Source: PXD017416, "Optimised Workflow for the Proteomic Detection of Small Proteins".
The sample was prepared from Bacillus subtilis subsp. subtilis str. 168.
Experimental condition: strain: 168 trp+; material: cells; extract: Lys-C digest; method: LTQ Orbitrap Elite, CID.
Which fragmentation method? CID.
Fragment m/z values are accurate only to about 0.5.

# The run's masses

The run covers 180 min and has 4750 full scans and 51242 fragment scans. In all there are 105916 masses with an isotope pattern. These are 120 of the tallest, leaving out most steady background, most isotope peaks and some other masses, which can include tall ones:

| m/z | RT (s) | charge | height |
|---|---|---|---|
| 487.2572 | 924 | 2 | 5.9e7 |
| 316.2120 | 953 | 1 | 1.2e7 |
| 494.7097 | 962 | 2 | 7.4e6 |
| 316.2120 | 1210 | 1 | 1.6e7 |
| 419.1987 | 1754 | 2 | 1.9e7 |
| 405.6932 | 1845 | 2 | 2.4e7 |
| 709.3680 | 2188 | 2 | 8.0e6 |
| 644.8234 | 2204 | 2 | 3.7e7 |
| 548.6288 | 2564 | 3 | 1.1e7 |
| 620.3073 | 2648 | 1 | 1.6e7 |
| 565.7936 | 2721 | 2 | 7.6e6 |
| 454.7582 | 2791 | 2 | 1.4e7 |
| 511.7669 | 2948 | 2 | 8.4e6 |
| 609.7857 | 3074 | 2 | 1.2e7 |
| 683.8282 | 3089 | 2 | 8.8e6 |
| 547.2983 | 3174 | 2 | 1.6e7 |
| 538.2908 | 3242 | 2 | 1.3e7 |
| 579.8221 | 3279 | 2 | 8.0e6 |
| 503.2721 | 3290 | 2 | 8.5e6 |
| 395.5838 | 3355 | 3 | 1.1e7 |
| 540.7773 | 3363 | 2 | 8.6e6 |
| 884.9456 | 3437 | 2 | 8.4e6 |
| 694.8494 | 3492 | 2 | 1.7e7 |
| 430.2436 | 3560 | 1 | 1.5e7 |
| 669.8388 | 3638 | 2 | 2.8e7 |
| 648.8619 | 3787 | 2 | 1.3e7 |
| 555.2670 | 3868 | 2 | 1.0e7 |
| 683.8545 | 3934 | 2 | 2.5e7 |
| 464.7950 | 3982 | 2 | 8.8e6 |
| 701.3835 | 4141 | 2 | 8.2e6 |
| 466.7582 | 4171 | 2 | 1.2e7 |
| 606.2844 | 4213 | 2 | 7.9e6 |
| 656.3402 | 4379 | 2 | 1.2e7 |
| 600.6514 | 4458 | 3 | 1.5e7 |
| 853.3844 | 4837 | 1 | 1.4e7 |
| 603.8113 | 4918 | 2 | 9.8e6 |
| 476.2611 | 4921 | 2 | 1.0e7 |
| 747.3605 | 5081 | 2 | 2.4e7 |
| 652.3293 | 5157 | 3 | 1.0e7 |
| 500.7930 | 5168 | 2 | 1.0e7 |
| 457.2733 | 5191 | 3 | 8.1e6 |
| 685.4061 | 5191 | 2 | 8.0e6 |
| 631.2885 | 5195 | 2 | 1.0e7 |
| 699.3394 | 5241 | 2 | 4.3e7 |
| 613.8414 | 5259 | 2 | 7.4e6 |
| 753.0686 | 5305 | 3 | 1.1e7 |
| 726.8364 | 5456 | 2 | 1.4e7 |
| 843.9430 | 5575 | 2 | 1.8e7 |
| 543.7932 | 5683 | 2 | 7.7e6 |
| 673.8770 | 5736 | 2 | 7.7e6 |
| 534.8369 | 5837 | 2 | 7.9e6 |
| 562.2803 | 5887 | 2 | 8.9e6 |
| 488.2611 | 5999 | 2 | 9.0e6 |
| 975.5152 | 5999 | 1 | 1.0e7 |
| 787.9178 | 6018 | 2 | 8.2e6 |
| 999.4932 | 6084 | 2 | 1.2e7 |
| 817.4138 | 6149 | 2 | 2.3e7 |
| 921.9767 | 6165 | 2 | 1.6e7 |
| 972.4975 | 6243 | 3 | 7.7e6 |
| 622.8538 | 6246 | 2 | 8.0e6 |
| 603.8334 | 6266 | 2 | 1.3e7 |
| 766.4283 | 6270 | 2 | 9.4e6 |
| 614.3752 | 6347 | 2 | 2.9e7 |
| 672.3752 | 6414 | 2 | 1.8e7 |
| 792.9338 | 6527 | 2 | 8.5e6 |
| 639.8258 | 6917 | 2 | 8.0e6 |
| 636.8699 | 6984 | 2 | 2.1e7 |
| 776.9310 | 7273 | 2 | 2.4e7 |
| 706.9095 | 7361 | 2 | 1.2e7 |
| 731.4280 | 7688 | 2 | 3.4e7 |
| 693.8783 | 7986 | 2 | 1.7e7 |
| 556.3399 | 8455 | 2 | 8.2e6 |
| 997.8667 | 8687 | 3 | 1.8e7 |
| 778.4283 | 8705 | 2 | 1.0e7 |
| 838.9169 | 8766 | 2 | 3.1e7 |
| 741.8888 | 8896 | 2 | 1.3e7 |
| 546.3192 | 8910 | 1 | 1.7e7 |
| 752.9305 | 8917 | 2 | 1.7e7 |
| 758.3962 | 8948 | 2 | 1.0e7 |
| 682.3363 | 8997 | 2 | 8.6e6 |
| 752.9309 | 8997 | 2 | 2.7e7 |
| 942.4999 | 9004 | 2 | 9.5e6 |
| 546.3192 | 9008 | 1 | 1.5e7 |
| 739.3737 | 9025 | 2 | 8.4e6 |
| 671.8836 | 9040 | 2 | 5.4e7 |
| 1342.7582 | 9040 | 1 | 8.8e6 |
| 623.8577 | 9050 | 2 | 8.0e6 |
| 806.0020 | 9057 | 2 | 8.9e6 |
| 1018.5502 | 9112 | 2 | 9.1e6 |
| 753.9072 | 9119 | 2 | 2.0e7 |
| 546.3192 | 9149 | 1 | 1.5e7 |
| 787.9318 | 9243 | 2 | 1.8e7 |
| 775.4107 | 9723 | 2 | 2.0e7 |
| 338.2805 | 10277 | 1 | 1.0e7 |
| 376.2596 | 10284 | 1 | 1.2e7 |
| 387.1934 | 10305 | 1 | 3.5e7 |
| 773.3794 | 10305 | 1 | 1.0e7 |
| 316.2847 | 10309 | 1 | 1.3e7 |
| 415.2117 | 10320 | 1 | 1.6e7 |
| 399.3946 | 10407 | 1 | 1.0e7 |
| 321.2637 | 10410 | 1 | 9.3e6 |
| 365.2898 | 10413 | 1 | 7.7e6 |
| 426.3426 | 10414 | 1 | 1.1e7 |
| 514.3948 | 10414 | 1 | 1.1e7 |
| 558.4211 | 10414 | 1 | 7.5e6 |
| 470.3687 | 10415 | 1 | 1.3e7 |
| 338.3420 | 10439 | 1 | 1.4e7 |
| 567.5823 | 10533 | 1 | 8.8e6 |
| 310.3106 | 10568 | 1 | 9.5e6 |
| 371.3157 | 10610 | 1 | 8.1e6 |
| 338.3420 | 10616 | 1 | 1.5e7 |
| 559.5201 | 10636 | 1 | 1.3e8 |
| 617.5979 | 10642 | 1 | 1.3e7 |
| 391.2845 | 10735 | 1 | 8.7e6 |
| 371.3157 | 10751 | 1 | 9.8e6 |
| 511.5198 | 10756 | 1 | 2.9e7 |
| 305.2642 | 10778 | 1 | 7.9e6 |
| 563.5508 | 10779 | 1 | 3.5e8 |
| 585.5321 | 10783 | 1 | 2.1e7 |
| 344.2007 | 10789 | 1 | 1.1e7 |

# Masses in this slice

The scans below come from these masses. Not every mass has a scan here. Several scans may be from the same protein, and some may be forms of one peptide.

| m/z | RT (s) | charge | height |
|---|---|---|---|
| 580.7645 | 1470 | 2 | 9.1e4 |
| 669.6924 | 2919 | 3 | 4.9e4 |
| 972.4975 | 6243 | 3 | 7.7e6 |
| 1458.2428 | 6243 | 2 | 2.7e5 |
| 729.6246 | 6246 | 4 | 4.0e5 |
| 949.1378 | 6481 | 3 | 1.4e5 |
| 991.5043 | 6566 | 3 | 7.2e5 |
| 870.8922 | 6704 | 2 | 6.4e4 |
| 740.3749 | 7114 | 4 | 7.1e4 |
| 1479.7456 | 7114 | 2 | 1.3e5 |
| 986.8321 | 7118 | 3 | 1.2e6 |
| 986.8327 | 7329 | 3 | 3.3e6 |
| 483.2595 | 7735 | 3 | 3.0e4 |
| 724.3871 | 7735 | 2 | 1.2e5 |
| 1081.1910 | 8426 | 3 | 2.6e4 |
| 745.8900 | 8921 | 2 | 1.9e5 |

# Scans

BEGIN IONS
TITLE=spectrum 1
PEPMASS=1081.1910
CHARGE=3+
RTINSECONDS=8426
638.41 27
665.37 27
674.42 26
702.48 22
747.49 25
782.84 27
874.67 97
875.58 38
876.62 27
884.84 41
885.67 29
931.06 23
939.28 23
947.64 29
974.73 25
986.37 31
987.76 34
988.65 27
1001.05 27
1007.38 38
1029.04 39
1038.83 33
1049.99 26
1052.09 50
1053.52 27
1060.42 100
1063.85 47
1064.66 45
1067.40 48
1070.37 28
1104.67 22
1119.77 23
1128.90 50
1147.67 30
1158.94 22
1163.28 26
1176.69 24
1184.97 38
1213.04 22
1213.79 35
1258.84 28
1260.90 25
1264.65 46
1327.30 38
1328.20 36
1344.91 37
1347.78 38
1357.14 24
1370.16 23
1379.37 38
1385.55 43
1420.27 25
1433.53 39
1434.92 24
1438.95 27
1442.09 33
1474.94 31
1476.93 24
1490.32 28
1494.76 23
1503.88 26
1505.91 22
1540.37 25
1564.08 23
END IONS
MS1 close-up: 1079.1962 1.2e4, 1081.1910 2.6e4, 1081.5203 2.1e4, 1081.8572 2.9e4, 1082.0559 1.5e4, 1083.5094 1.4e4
Match: [+43.0058]-GHEYNTRVFQAFFQEDQNIGDIDILTK
Confidence: doubtful, 30%
From: Uncharacterized protein YwbO (ywbO, P39598), if the peptide is right
Peak labels: 874.67 -> y8, 1007.38 -> b16²⁺, 875.58 -> y8 isotope, 1184.97 -> b19²⁺, 1327.30 -> b22²⁺, 1344.91 -> y12, 987.76 -> y9, 1147.67 -> b9, 638.41 -> b10²⁺, 747.49 -> b12²⁺, 1357.14 -> y23²⁺, 1213.04 -> b20²⁺, 702.48 -> y6

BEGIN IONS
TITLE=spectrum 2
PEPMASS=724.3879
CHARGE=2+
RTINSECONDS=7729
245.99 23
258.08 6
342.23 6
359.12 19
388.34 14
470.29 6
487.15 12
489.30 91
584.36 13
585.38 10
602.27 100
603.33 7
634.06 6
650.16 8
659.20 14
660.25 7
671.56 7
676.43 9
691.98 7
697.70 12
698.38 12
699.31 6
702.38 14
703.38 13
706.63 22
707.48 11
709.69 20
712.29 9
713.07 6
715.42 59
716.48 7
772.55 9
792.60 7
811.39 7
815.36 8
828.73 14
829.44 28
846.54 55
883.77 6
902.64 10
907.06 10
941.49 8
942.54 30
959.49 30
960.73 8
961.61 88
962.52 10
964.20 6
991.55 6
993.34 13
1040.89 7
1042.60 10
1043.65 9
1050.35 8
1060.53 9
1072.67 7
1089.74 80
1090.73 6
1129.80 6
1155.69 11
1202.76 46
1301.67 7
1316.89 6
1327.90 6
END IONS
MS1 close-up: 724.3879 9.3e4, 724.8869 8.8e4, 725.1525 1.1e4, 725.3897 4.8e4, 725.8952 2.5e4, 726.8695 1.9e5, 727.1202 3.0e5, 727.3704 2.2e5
Match: MNIQDMILTLQK
Confidence: confident, 99%
From: Glycine--tRNA ligase alpha subunit (glyQ, P54380)
Peak labels: 602.27 -> b5 or y5, 489.30 -> y4, 961.61 -> y8, 1089.74 -> y9, 846.54 -> y7, 1202.76 -> y10, 942.54 -> b8-NH3, 959.49 -> b8, 829.44 -> b7-NH3 or y7-NH3, 245.99 -> b2, 359.12 -> b3, 388.34 -> y3, 659.20 -> y11²⁺, 584.36 -> b5-H2O or y5-H2O, 487.15 -> b4, 698.38 -> y6-NH3, 1155.69 -> b10-H2O, 962.52 -> y8 isotope, 1042.60 -> b9-H2O, 1060.53 -> b9, 941.49 -> b8-H2O, 1072.67 -> y9-NH3, 1301.67 -> b11, 470.29 -> b4-NH3, 258.08 -> y2-NH3, 1090.73 -> y9 isotope, 342.23 -> b3-NH3, 1316.89 -> y11, 699.31 -> y6-NH3 isotope

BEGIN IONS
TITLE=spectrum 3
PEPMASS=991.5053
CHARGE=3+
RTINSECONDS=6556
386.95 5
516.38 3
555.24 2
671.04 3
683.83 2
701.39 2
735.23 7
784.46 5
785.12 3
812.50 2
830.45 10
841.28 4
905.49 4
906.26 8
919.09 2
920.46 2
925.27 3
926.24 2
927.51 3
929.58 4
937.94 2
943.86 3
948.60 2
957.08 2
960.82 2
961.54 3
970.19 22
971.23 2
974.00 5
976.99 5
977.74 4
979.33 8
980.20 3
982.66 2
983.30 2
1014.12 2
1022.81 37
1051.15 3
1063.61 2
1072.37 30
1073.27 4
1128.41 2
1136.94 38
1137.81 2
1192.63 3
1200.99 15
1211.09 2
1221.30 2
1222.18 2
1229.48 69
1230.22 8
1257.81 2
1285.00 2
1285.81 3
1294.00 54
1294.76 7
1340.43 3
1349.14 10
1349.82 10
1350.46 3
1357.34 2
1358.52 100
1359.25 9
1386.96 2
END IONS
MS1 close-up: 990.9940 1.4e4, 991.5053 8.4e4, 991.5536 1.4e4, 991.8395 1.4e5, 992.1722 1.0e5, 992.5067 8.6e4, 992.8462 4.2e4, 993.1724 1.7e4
Match: [+57.0215]-SLEEGQEVSFEIVEGNRGPQASNVVKL
Confidence: leaning, 70%
From: Cold shock protein CspD (cspD, P51777), if the peptide is right
Peak labels: 1358.52 -> y25²⁺, 1229.48 -> y23²⁺, 1294.00 -> y24²⁺, 1136.94 -> y21²⁺, 1022.81 -> y19²⁺, 1072.37 -> y20²⁺, 970.19 -> y18-H2O²⁺, 1200.99 -> y22²⁺ or b22²⁺, 1349.14 -> y25-H2O²⁺ or b25-NH3²⁺, 830.45 -> b7, 979.33 -> y18²⁺, 735.23 -> y14²⁺, 784.46 -> y15²⁺, 841.28 -> y16²⁺, 929.58 -> b8, 905.49 -> y17²⁺, 516.38 -> b4, 1357.34 -> b25²⁺, 701.39 -> b6

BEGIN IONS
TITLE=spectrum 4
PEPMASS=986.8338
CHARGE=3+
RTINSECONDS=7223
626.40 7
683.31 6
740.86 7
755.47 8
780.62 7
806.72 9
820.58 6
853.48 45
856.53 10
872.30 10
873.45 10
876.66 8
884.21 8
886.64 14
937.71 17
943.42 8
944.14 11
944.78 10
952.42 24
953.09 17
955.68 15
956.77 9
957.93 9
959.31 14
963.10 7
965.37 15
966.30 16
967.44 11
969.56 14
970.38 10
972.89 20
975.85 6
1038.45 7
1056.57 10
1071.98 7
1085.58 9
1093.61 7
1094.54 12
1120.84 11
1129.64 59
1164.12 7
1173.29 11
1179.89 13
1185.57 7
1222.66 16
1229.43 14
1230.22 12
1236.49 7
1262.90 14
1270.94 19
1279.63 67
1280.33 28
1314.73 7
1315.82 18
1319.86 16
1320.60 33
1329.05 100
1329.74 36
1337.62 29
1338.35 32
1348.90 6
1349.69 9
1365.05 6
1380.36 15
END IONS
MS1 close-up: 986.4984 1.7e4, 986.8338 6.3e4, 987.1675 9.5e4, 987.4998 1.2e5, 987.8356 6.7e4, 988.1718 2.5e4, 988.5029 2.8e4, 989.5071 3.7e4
Match: SLEEGQEVSFEIVEGNRGPQASNVVK[+43.0058]L
Confidence: doubtful, 30%
From: Cold shock protein CspD (cspD, P51777), if the peptide is right
Peak labels: 1329.05 -> b25²⁺, 1320.60 -> a12 or b25-NH3²⁺, 952.42 -> b17²⁺, 1319.86 -> b25-H2O²⁺, 1229.43 -> b23²⁺, 959.31 -> b9, 872.30 -> b8, 943.42 -> b26³⁺ or b17-H2O²⁺, 626.40 -> b6-H2O

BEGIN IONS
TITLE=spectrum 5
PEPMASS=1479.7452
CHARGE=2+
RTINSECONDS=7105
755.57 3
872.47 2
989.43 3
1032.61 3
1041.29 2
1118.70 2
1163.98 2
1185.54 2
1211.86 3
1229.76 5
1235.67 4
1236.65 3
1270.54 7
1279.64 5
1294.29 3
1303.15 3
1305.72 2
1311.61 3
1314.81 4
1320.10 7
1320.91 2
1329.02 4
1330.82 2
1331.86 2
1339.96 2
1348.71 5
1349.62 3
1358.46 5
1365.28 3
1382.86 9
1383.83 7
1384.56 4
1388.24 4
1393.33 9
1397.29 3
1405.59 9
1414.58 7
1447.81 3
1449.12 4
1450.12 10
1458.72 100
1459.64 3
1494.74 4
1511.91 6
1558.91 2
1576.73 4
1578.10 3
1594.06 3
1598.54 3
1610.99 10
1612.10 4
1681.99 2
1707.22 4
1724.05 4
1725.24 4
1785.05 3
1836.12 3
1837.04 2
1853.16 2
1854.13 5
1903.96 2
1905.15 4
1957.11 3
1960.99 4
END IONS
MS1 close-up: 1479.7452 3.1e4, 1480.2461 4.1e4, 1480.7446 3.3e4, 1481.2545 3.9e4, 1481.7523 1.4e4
Match: SLEEGQEVSFEIVEGNRGPQASNVVK[+43.0058]L
Confidence: fairly confident, 85%
From: Cold shock protein CspD (cspD, P51777)
Peak labels: 1610.99 -> y15, 1382.86 -> y13, 1405.59 -> b26-H2O²⁺ or b26-NH3²⁺, 1383.83 -> y13 isotope, 1511.91 -> y14, 1348.71 -> b12, 1235.67 -> b11, 1576.73 -> b14, 1960.99 -> b18, 1725.24 -> y16 isotope, 1724.05 -> y16, 1612.10 -> y15 isotope, 1211.86 -> y11, 755.57 -> y7-H2O, 1836.12 -> y17-NH3, 1447.81 -> b13, 1236.65 -> b11 isotope, 1349.62 -> b12 isotope, 872.47 -> b8, 1903.96 -> b17, 1330.82 -> b12-H2O, 1558.91 -> b14-H2O, 1837.04 -> y17-NH3 isotope, 1853.16 -> y17, 1331.86 -> b12-H2O isotope

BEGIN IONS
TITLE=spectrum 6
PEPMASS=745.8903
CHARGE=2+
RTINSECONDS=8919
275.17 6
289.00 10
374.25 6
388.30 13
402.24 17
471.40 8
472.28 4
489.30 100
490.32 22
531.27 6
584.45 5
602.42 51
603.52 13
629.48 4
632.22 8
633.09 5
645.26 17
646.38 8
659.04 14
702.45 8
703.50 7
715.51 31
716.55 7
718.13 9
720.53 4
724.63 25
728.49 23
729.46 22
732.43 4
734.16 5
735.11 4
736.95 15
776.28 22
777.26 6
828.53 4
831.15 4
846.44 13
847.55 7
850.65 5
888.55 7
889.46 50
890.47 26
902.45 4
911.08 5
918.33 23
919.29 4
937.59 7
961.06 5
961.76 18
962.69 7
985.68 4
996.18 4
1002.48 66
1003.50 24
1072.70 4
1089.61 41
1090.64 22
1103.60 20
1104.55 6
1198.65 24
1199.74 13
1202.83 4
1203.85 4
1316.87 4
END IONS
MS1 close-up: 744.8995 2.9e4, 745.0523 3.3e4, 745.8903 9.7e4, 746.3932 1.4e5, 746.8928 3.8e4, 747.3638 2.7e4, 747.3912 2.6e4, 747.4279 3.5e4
Relative to scan 2, the neutral mass is about 43.00 Da heavier. Shared peaks include that scan's y3, y4, y7, y8, y9, y10, y11 and y11²⁺. Shifted by that mass: scan 2's b2 to 289.00, b3 to 402.24, b8 to 1002.48, b9 to 1103.60.
Match: [+43.0058]-MNIQDMILTLQK
Confidence: fairly confident, 90%
From: Glycine--tRNA ligase alpha subunit (glyQ, P54380)
Peak labels: 489.30 -> y4, 1002.48 -> b8, 602.42 -> y5, 889.46 -> b7, 1089.61 -> y9, 715.51 -> y6, 890.47 -> b7 isotope, 1003.50 -> b8 isotope, 1198.65 -> b10-H2O, 490.32 -> y4 isotope, 1090.64 -> y9 isotope, 776.28 -> b6, 1103.60 -> b9, 961.76 -> y8, 645.26 -> b5, 402.24 -> b3, 736.95 -> prec-H2O²⁺, 659.04 -> y11²⁺, 846.44 -> y7, 603.52 -> y5 isotope, 388.30 -> y3, 1199.74 -> b10-H2O isotope, 289.00 -> b2, 646.38 -> b5 isotope, 471.40 -> y4-H2O, 962.69 -> y8 isotope, 847.55 -> y7 isotope, 716.55 -> y6 isotope, 374.25 -> a3, 1104.55 -> b9 isotope, 275.17 -> y2, 777.26 -> b6 isotope, 584.45 -> y5-H2O, 1316.87 -> y11, 828.53 -> y7-H2O, 1072.70 -> y9-NH3, 1202.83 -> y10

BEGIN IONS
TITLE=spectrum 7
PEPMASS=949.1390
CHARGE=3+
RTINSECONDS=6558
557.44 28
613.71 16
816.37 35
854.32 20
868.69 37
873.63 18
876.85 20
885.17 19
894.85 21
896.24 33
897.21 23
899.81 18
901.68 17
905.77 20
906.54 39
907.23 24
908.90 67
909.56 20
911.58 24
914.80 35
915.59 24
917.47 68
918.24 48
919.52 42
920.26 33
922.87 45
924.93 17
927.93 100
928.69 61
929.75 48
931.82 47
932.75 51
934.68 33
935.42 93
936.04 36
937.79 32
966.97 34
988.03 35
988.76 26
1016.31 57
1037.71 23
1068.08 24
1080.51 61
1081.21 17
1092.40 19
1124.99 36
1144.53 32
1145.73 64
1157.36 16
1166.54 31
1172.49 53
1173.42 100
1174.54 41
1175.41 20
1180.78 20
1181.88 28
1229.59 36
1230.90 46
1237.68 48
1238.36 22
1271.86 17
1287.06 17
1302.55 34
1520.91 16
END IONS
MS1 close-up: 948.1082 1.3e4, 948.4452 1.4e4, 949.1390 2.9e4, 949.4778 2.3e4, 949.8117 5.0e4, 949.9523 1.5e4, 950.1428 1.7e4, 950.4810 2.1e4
Match: [+43.0058]-SLEEGQEVSFEIVEGNRGPQASNVVK
Confidence: doubtful, 30%
From: Cold shock protein CspD (cspD, P51777), if the peptide is right
Peak labels: 1080.51 -> y20²⁺, 1172.49 -> y22²⁺, 922.87 -> y17²⁺, 816.37 -> b7, 896.24 -> b16²⁺, 1144.53 -> y21²⁺, 1037.71 -> y10-H2O

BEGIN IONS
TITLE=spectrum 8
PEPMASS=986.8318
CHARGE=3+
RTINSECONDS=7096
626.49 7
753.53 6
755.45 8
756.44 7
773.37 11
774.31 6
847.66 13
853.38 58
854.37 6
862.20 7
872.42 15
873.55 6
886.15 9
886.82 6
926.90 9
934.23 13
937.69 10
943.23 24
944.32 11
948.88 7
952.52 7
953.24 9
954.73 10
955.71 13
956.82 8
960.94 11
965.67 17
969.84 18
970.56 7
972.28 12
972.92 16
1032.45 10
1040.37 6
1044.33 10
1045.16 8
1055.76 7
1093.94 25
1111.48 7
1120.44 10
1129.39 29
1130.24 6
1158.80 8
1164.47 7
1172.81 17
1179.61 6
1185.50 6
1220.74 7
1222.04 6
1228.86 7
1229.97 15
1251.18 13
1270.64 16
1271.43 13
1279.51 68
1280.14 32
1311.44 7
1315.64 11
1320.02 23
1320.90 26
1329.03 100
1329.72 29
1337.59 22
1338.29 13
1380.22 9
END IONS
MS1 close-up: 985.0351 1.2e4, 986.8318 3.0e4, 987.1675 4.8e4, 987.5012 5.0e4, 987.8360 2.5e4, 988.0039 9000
Match: SLEEGQEVSFEIVEGNRGPQASNVVK[+43.0058]L
Confidence: leaning, 80%
From: Cold shock protein CspD (cspD, P51777), if the peptide is right
Peak labels: 1329.03 -> b25²⁺, 1279.51 -> b24²⁺, 853.38 -> y16-H2O²⁺ or b24³⁺, 1129.39 -> b21²⁺, 1093.94 -> y20²⁺ or b20²⁺, 1172.81 -> b22²⁺, 1229.97 -> b23²⁺, 872.42 -> b8, 773.37 -> y7 or b7, 1315.64 -> y24²⁺, 1044.33 -> y19²⁺, 926.90 -> y17²⁺, 755.45 -> y7-H2O or b7-H2O, 952.52 -> b17²⁺, 1220.74 -> b23-H2O²⁺, 1055.76 -> y10, 1222.04 -> y22²⁺, 873.55 -> b8 isotope

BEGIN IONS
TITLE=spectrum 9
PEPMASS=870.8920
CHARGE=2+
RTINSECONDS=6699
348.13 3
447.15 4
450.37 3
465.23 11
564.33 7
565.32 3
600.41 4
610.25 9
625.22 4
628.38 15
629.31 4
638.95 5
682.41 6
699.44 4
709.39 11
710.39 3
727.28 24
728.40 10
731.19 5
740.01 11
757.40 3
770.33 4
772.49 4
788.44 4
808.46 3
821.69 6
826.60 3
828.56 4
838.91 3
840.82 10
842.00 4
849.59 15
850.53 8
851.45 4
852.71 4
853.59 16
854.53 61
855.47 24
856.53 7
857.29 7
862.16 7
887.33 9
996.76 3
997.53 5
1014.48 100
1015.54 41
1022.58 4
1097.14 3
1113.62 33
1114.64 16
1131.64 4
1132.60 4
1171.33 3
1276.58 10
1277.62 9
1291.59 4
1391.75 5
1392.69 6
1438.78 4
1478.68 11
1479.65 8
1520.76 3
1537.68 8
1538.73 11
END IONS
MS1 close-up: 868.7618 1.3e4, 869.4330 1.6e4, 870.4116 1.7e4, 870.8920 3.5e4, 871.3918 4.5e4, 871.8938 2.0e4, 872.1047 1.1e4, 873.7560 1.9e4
Match: VYSDYVC[+57.0215]PFC[+57.0215]FVGK
Confidence: confident, 99%
From: Uncharacterized protein YwbO (ywbO, P39598)
Peak labels: 1014.48 -> y8, 854.53 -> y7, 1015.54 -> y8 isotope, 1113.62 -> y9, 855.47 -> y7 isotope, 727.28 -> b6, 1114.64 -> y9 isotope, 628.38 -> b5, 465.23 -> b4, 1478.68 -> y12, 709.39 -> b6-H2O, 740.01 -> y12²⁺, 728.40 -> b6 isotope, 1276.58 -> y10, 610.25 -> y5 or b5-H2O, 887.33 -> b7, 1277.62 -> y10 isotope, 1537.68 -> b12, 1479.65 -> y12 isotope, 997.53 -> y8-NH3, 638.95 -> y10²⁺, 1391.75 -> y11, 699.44 -> a6, 1291.59 -> b10, 1438.78 -> b11, 447.15 -> b4-H2O, 629.31 -> b5 isotope, 1131.64 -> b9, 600.41 -> a5, 710.39 -> b6-H2O isotope, 450.37 -> y4, 757.40 -> y6

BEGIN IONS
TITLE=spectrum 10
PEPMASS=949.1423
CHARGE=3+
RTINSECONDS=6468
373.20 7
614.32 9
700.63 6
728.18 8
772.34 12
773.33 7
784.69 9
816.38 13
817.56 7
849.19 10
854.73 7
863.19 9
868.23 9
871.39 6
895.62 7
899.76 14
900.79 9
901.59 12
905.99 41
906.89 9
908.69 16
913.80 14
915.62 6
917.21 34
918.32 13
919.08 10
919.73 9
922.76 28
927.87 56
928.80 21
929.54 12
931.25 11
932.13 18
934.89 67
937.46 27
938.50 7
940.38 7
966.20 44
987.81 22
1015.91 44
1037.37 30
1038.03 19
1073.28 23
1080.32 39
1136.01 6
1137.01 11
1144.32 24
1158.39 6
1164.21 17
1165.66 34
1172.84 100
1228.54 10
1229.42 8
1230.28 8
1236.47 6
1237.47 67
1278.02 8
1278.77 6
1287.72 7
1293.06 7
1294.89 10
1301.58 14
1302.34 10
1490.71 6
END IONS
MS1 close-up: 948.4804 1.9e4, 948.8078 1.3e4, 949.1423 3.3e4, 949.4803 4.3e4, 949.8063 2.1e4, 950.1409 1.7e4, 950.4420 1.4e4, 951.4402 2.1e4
Match: [+43.0058]-SLEEGQEVSFEIVEGNRGPQASNVVK
Confidence: leaning, 75%
From: Cold shock protein CspD (cspD, P51777), if the peptide is right
Peak labels: 1172.84 -> y22²⁺, 1237.47 -> y23²⁺, 966.20 -> y18²⁺, 1015.91 -> y19²⁺, 905.99 -> y25³⁺, 1080.32 -> y20²⁺, 922.76 -> y17²⁺, 1144.32 -> y21²⁺, 1301.58 -> y24²⁺, 816.38 -> b7, 849.19 -> y16²⁺, 784.69 -> y15²⁺, 868.23 -> y24³⁺, 728.18 -> y14²⁺, 817.56 -> b7 isotope, 373.20 -> b3, 1278.77 -> b11, 915.62 -> b8, 1490.71 -> b13

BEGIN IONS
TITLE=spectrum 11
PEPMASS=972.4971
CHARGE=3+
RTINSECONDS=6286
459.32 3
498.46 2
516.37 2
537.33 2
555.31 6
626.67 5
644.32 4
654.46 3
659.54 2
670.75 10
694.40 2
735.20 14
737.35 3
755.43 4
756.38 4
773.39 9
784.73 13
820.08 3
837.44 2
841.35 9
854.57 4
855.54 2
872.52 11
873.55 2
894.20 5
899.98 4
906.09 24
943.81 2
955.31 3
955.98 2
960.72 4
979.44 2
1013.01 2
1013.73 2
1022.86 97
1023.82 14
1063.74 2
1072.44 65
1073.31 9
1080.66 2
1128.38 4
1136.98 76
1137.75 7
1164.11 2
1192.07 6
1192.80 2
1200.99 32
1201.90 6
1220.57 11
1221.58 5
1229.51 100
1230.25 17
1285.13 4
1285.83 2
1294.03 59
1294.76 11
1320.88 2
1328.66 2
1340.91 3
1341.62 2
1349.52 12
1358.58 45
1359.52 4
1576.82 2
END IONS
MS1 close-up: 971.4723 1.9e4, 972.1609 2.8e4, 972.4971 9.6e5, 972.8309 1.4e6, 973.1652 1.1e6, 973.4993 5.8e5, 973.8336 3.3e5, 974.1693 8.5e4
Match: SLEEGQEVSFEIVEGNRGPQASNVVKL
Confidence: confident, 99%
From: Cold shock protein CspD (cspD, P51777)
Peak labels: 1229.51 -> b23²⁺ or y23²⁺, 1022.86 -> y19²⁺, 1136.98 -> y21²⁺, 1072.44 -> y20²⁺, 1294.03 -> y24²⁺, 1358.58 -> y25²⁺, 1200.99 -> y22²⁺, 735.20 -> y14²⁺, 784.73 -> y15²⁺, 1349.52 -> y25-H2O²⁺ or y25-NH3²⁺, 872.52 -> b8, 670.75 -> y13²⁺, 773.39 -> b7, 841.35 -> y16²⁺ or y8-NH3, 755.43 -> b7-H2O, 644.32 -> b6, 459.32 -> b4, 516.37 -> b5, 873.55 -> b8 isotope, 1328.66 -> b25²⁺, 1576.82 -> b14

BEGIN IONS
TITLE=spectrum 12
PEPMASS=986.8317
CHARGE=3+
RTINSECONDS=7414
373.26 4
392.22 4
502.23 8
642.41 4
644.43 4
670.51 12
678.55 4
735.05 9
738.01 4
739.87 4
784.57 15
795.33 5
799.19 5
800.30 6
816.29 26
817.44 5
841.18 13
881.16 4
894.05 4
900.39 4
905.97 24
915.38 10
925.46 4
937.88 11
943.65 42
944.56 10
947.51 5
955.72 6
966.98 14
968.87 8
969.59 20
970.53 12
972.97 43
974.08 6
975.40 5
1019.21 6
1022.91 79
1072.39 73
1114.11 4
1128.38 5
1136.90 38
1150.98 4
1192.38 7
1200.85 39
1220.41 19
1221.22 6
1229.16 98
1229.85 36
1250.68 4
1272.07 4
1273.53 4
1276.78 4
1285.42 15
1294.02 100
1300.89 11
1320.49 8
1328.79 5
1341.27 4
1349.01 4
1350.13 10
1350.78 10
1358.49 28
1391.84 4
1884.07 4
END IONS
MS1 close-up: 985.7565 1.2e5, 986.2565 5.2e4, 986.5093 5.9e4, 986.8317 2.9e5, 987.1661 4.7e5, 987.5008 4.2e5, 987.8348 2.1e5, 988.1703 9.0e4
Against scan 11, this peptide measures about 43.00 Da heavier. Shared peaks include that scan's y14²⁺, y15²⁺, y19²⁺, y20²⁺, y21²⁺, y22²⁺, y24²⁺ and y25²⁺. Moved by the same mass, divided by the ion's charge: scan 11's b4 to 502.23, b7 to 816.29, b8 to 915.38, b25²⁺ to 1350.13.
Match: [+43.0058]-SLEEGQEVSFEIVEGNRGPQASNVVKL
Confidence: leaning, 80%
From: Cold shock protein CspD (cspD, P51777), if the peptide is right
Peak labels: 1294.02 -> y24²⁺, 1229.16 -> y23²⁺, 1022.91 -> y19²⁺, 1072.39 -> y20²⁺, 943.65 -> y26³⁺, 1200.85 -> y22²⁺, 1136.90 -> y21²⁺, 1358.49 -> y25²⁺, 816.29 -> b7, 905.97 -> y17²⁺ or y25³⁺, 1220.41 -> y23-H2O²⁺, 784.57 -> y15²⁺, 841.18 -> y16²⁺, 670.51 -> y13²⁺, 1300.89 -> b24²⁺, 1350.13 -> b25²⁺, 915.38 -> b8, 735.05 -> y14²⁺, 502.23 -> b4, 955.72 -> y9, 817.44 -> b7 isotope, 373.26 -> b3, 1391.84 -> b12, 1341.27 -> b25-H2O²⁺

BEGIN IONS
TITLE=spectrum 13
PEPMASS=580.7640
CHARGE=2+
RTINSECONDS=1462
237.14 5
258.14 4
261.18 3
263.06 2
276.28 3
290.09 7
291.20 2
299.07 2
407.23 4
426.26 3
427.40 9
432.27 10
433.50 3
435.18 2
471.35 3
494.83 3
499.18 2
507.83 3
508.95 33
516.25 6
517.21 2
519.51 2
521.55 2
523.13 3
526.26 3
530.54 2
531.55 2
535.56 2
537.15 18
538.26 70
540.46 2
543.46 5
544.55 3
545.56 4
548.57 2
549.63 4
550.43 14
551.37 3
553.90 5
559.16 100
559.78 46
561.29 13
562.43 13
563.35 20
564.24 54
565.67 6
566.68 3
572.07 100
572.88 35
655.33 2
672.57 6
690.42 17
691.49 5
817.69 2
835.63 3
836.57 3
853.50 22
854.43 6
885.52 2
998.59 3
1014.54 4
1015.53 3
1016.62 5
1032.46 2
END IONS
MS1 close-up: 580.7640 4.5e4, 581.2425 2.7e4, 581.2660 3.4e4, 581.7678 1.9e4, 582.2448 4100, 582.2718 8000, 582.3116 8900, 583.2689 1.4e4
Match: [+43.0058]-TYYEEREK
Confidence: fairly confident, 90%
From: Glycine--tRNA ligase alpha subunit (glyQ, P54380)
Peak labels: 572.07 -> prec-H2O²⁺, 508.95 -> y7²⁺, 853.50 -> y6, 690.42 -> y5, 561.29 -> y4, 432.27 -> y3, 427.40 -> y6²⁺, 290.09 -> b2-H2O, 854.43 -> y6 isotope, 691.49 -> y5 isotope, 1016.62 -> y7, 258.14 -> y2-H2O, 1014.54 -> b7, 998.59 -> y7-H2O, 276.28 -> y2, 471.35 -> b3, 1015.53 -> b7 isotope, 885.52 -> b6

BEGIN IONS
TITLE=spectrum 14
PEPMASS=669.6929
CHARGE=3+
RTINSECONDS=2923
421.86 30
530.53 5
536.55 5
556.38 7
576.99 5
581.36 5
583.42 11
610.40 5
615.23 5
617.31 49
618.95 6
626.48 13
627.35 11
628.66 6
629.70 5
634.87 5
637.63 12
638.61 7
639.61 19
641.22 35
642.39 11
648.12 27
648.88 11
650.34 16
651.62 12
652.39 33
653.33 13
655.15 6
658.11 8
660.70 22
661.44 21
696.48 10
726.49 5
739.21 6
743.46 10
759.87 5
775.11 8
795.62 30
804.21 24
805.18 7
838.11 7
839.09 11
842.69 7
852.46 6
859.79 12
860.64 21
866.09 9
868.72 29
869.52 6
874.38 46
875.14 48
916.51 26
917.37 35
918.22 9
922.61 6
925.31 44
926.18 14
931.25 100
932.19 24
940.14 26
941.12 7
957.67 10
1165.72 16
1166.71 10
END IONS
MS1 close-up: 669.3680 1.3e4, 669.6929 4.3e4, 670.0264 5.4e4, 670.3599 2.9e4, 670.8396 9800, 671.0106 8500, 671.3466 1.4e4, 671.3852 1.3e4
Match: SALETRTYQDVQRQALK
Confidence: confident, 99%
From: Uncharacterized protein YwbO (ywbO, P39598)
Peak labels: 931.25 -> b16²⁺, 617.31 -> y15³⁺, 874.38 -> b15²⁺, 925.31 -> y15²⁺, 421.86 -> y7²⁺, 868.72 -> y14²⁺, 804.21 -> y13²⁺, 1165.72 -> b10, 583.42 -> b10²⁺ or b15³⁺, 839.09 -> b14²⁺, 1166.71 -> b10 isotope, 957.67 -> y8, 743.46 -> y6, 775.11 -> b13²⁺, 842.69 -> y7, 726.49 -> y6-NH3

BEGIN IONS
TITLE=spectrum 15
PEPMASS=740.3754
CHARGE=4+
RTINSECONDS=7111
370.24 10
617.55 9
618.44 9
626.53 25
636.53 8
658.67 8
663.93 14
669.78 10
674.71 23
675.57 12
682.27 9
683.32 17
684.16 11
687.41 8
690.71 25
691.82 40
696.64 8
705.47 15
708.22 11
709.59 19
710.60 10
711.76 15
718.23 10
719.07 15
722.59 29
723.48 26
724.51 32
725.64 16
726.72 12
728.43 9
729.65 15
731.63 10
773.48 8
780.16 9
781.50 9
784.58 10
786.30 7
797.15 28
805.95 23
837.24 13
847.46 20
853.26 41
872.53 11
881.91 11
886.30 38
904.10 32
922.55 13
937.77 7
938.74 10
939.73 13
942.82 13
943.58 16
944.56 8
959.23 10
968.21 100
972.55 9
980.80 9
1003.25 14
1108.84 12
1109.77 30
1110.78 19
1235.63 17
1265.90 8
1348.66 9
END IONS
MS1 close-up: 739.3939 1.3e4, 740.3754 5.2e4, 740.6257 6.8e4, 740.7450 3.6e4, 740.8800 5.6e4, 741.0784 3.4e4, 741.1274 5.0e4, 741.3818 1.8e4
Match: SLEEGQEVSFEIVEGNRGPQASNVVK[+43.0058]L
Confidence: tentative, 40%
From: Cold shock protein CspD (cspD, P51777), if the peptide is right
Peak labels: 691.82 -> y13²⁺, 724.51 -> b13²⁺, 805.95 -> y15²⁺, 1235.63 -> b11, 943.58 -> b17-H2O²⁺ or b26³⁺, 872.53 -> b8, 1348.66 -> b12, 696.64 -> y19³⁺

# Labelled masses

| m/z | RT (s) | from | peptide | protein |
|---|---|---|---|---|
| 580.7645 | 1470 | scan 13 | [+43.0058]-TYYEEREK | glyQ |
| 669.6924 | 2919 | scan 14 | SALETRTYQDVQRQALK | ywbO |
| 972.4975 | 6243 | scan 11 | SLEEGQEVSFEIVEGNRGPQASNVVKL | cspD |
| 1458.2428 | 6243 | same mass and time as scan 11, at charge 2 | SLEEGQEVSFEIVEGNRGPQASNVVKL | cspD |
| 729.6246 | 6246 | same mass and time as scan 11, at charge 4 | SLEEGQEVSFEIVEGNRGPQASNVVKL | cspD |
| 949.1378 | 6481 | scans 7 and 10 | [+43.0058]-SLEEGQEVSFEIVEGNRGPQASNVVK (uncertain) | cspD, if the peptide is right |
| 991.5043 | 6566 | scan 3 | [+57.0215]-SLEEGQEVSFEIVEGNRGPQASNVVKL (uncertain) | cspD, if the peptide is right |
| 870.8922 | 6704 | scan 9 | VYSDYVC[+57.0215]PFC[+57.0215]FVGK | ywbO |
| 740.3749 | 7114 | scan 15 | SLEEGQEVSFEIVEGNRGPQASNVVK[+43.0058]L (only a guess) | cspD, if the peptide is right |
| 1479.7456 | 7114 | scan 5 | SLEEGQEVSFEIVEGNRGPQASNVVK[+43.0058]L | cspD |
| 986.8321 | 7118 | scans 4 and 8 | SLEEGQEVSFEIVEGNRGPQASNVVK[+43.0058]L (uncertain) | cspD, if the peptide is right |
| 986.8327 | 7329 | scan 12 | [+43.0058]-SLEEGQEVSFEIVEGNRGPQASNVVKL (uncertain) | cspD, if the peptide is right |
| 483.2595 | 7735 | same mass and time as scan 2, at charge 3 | MNIQDMILTLQK | glyQ |
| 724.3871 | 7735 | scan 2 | MNIQDMILTLQK | glyQ |
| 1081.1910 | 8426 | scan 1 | [+43.0058]-GHEYNTRVFQAFFQEDQNIGDIDILTK (only a guess) | ywbO, if the peptide is right |
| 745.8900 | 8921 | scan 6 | [+43.0058]-MNIQDMILTLQK | glyQ |

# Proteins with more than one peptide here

- Scans 2, 6 and 13: 2 peptides of Glycine--tRNA ligase alpha subunit (glyQ, P54380). These scans cover residues 1-12 and 274-281 of its 295 residues.
- Scans 9 and 14: 2 peptides of Uncharacterized protein YwbO (ywbO, P39598). These scans cover residues 7-20 and 143-159 of its 200 residues. Scan 1 may belong here too.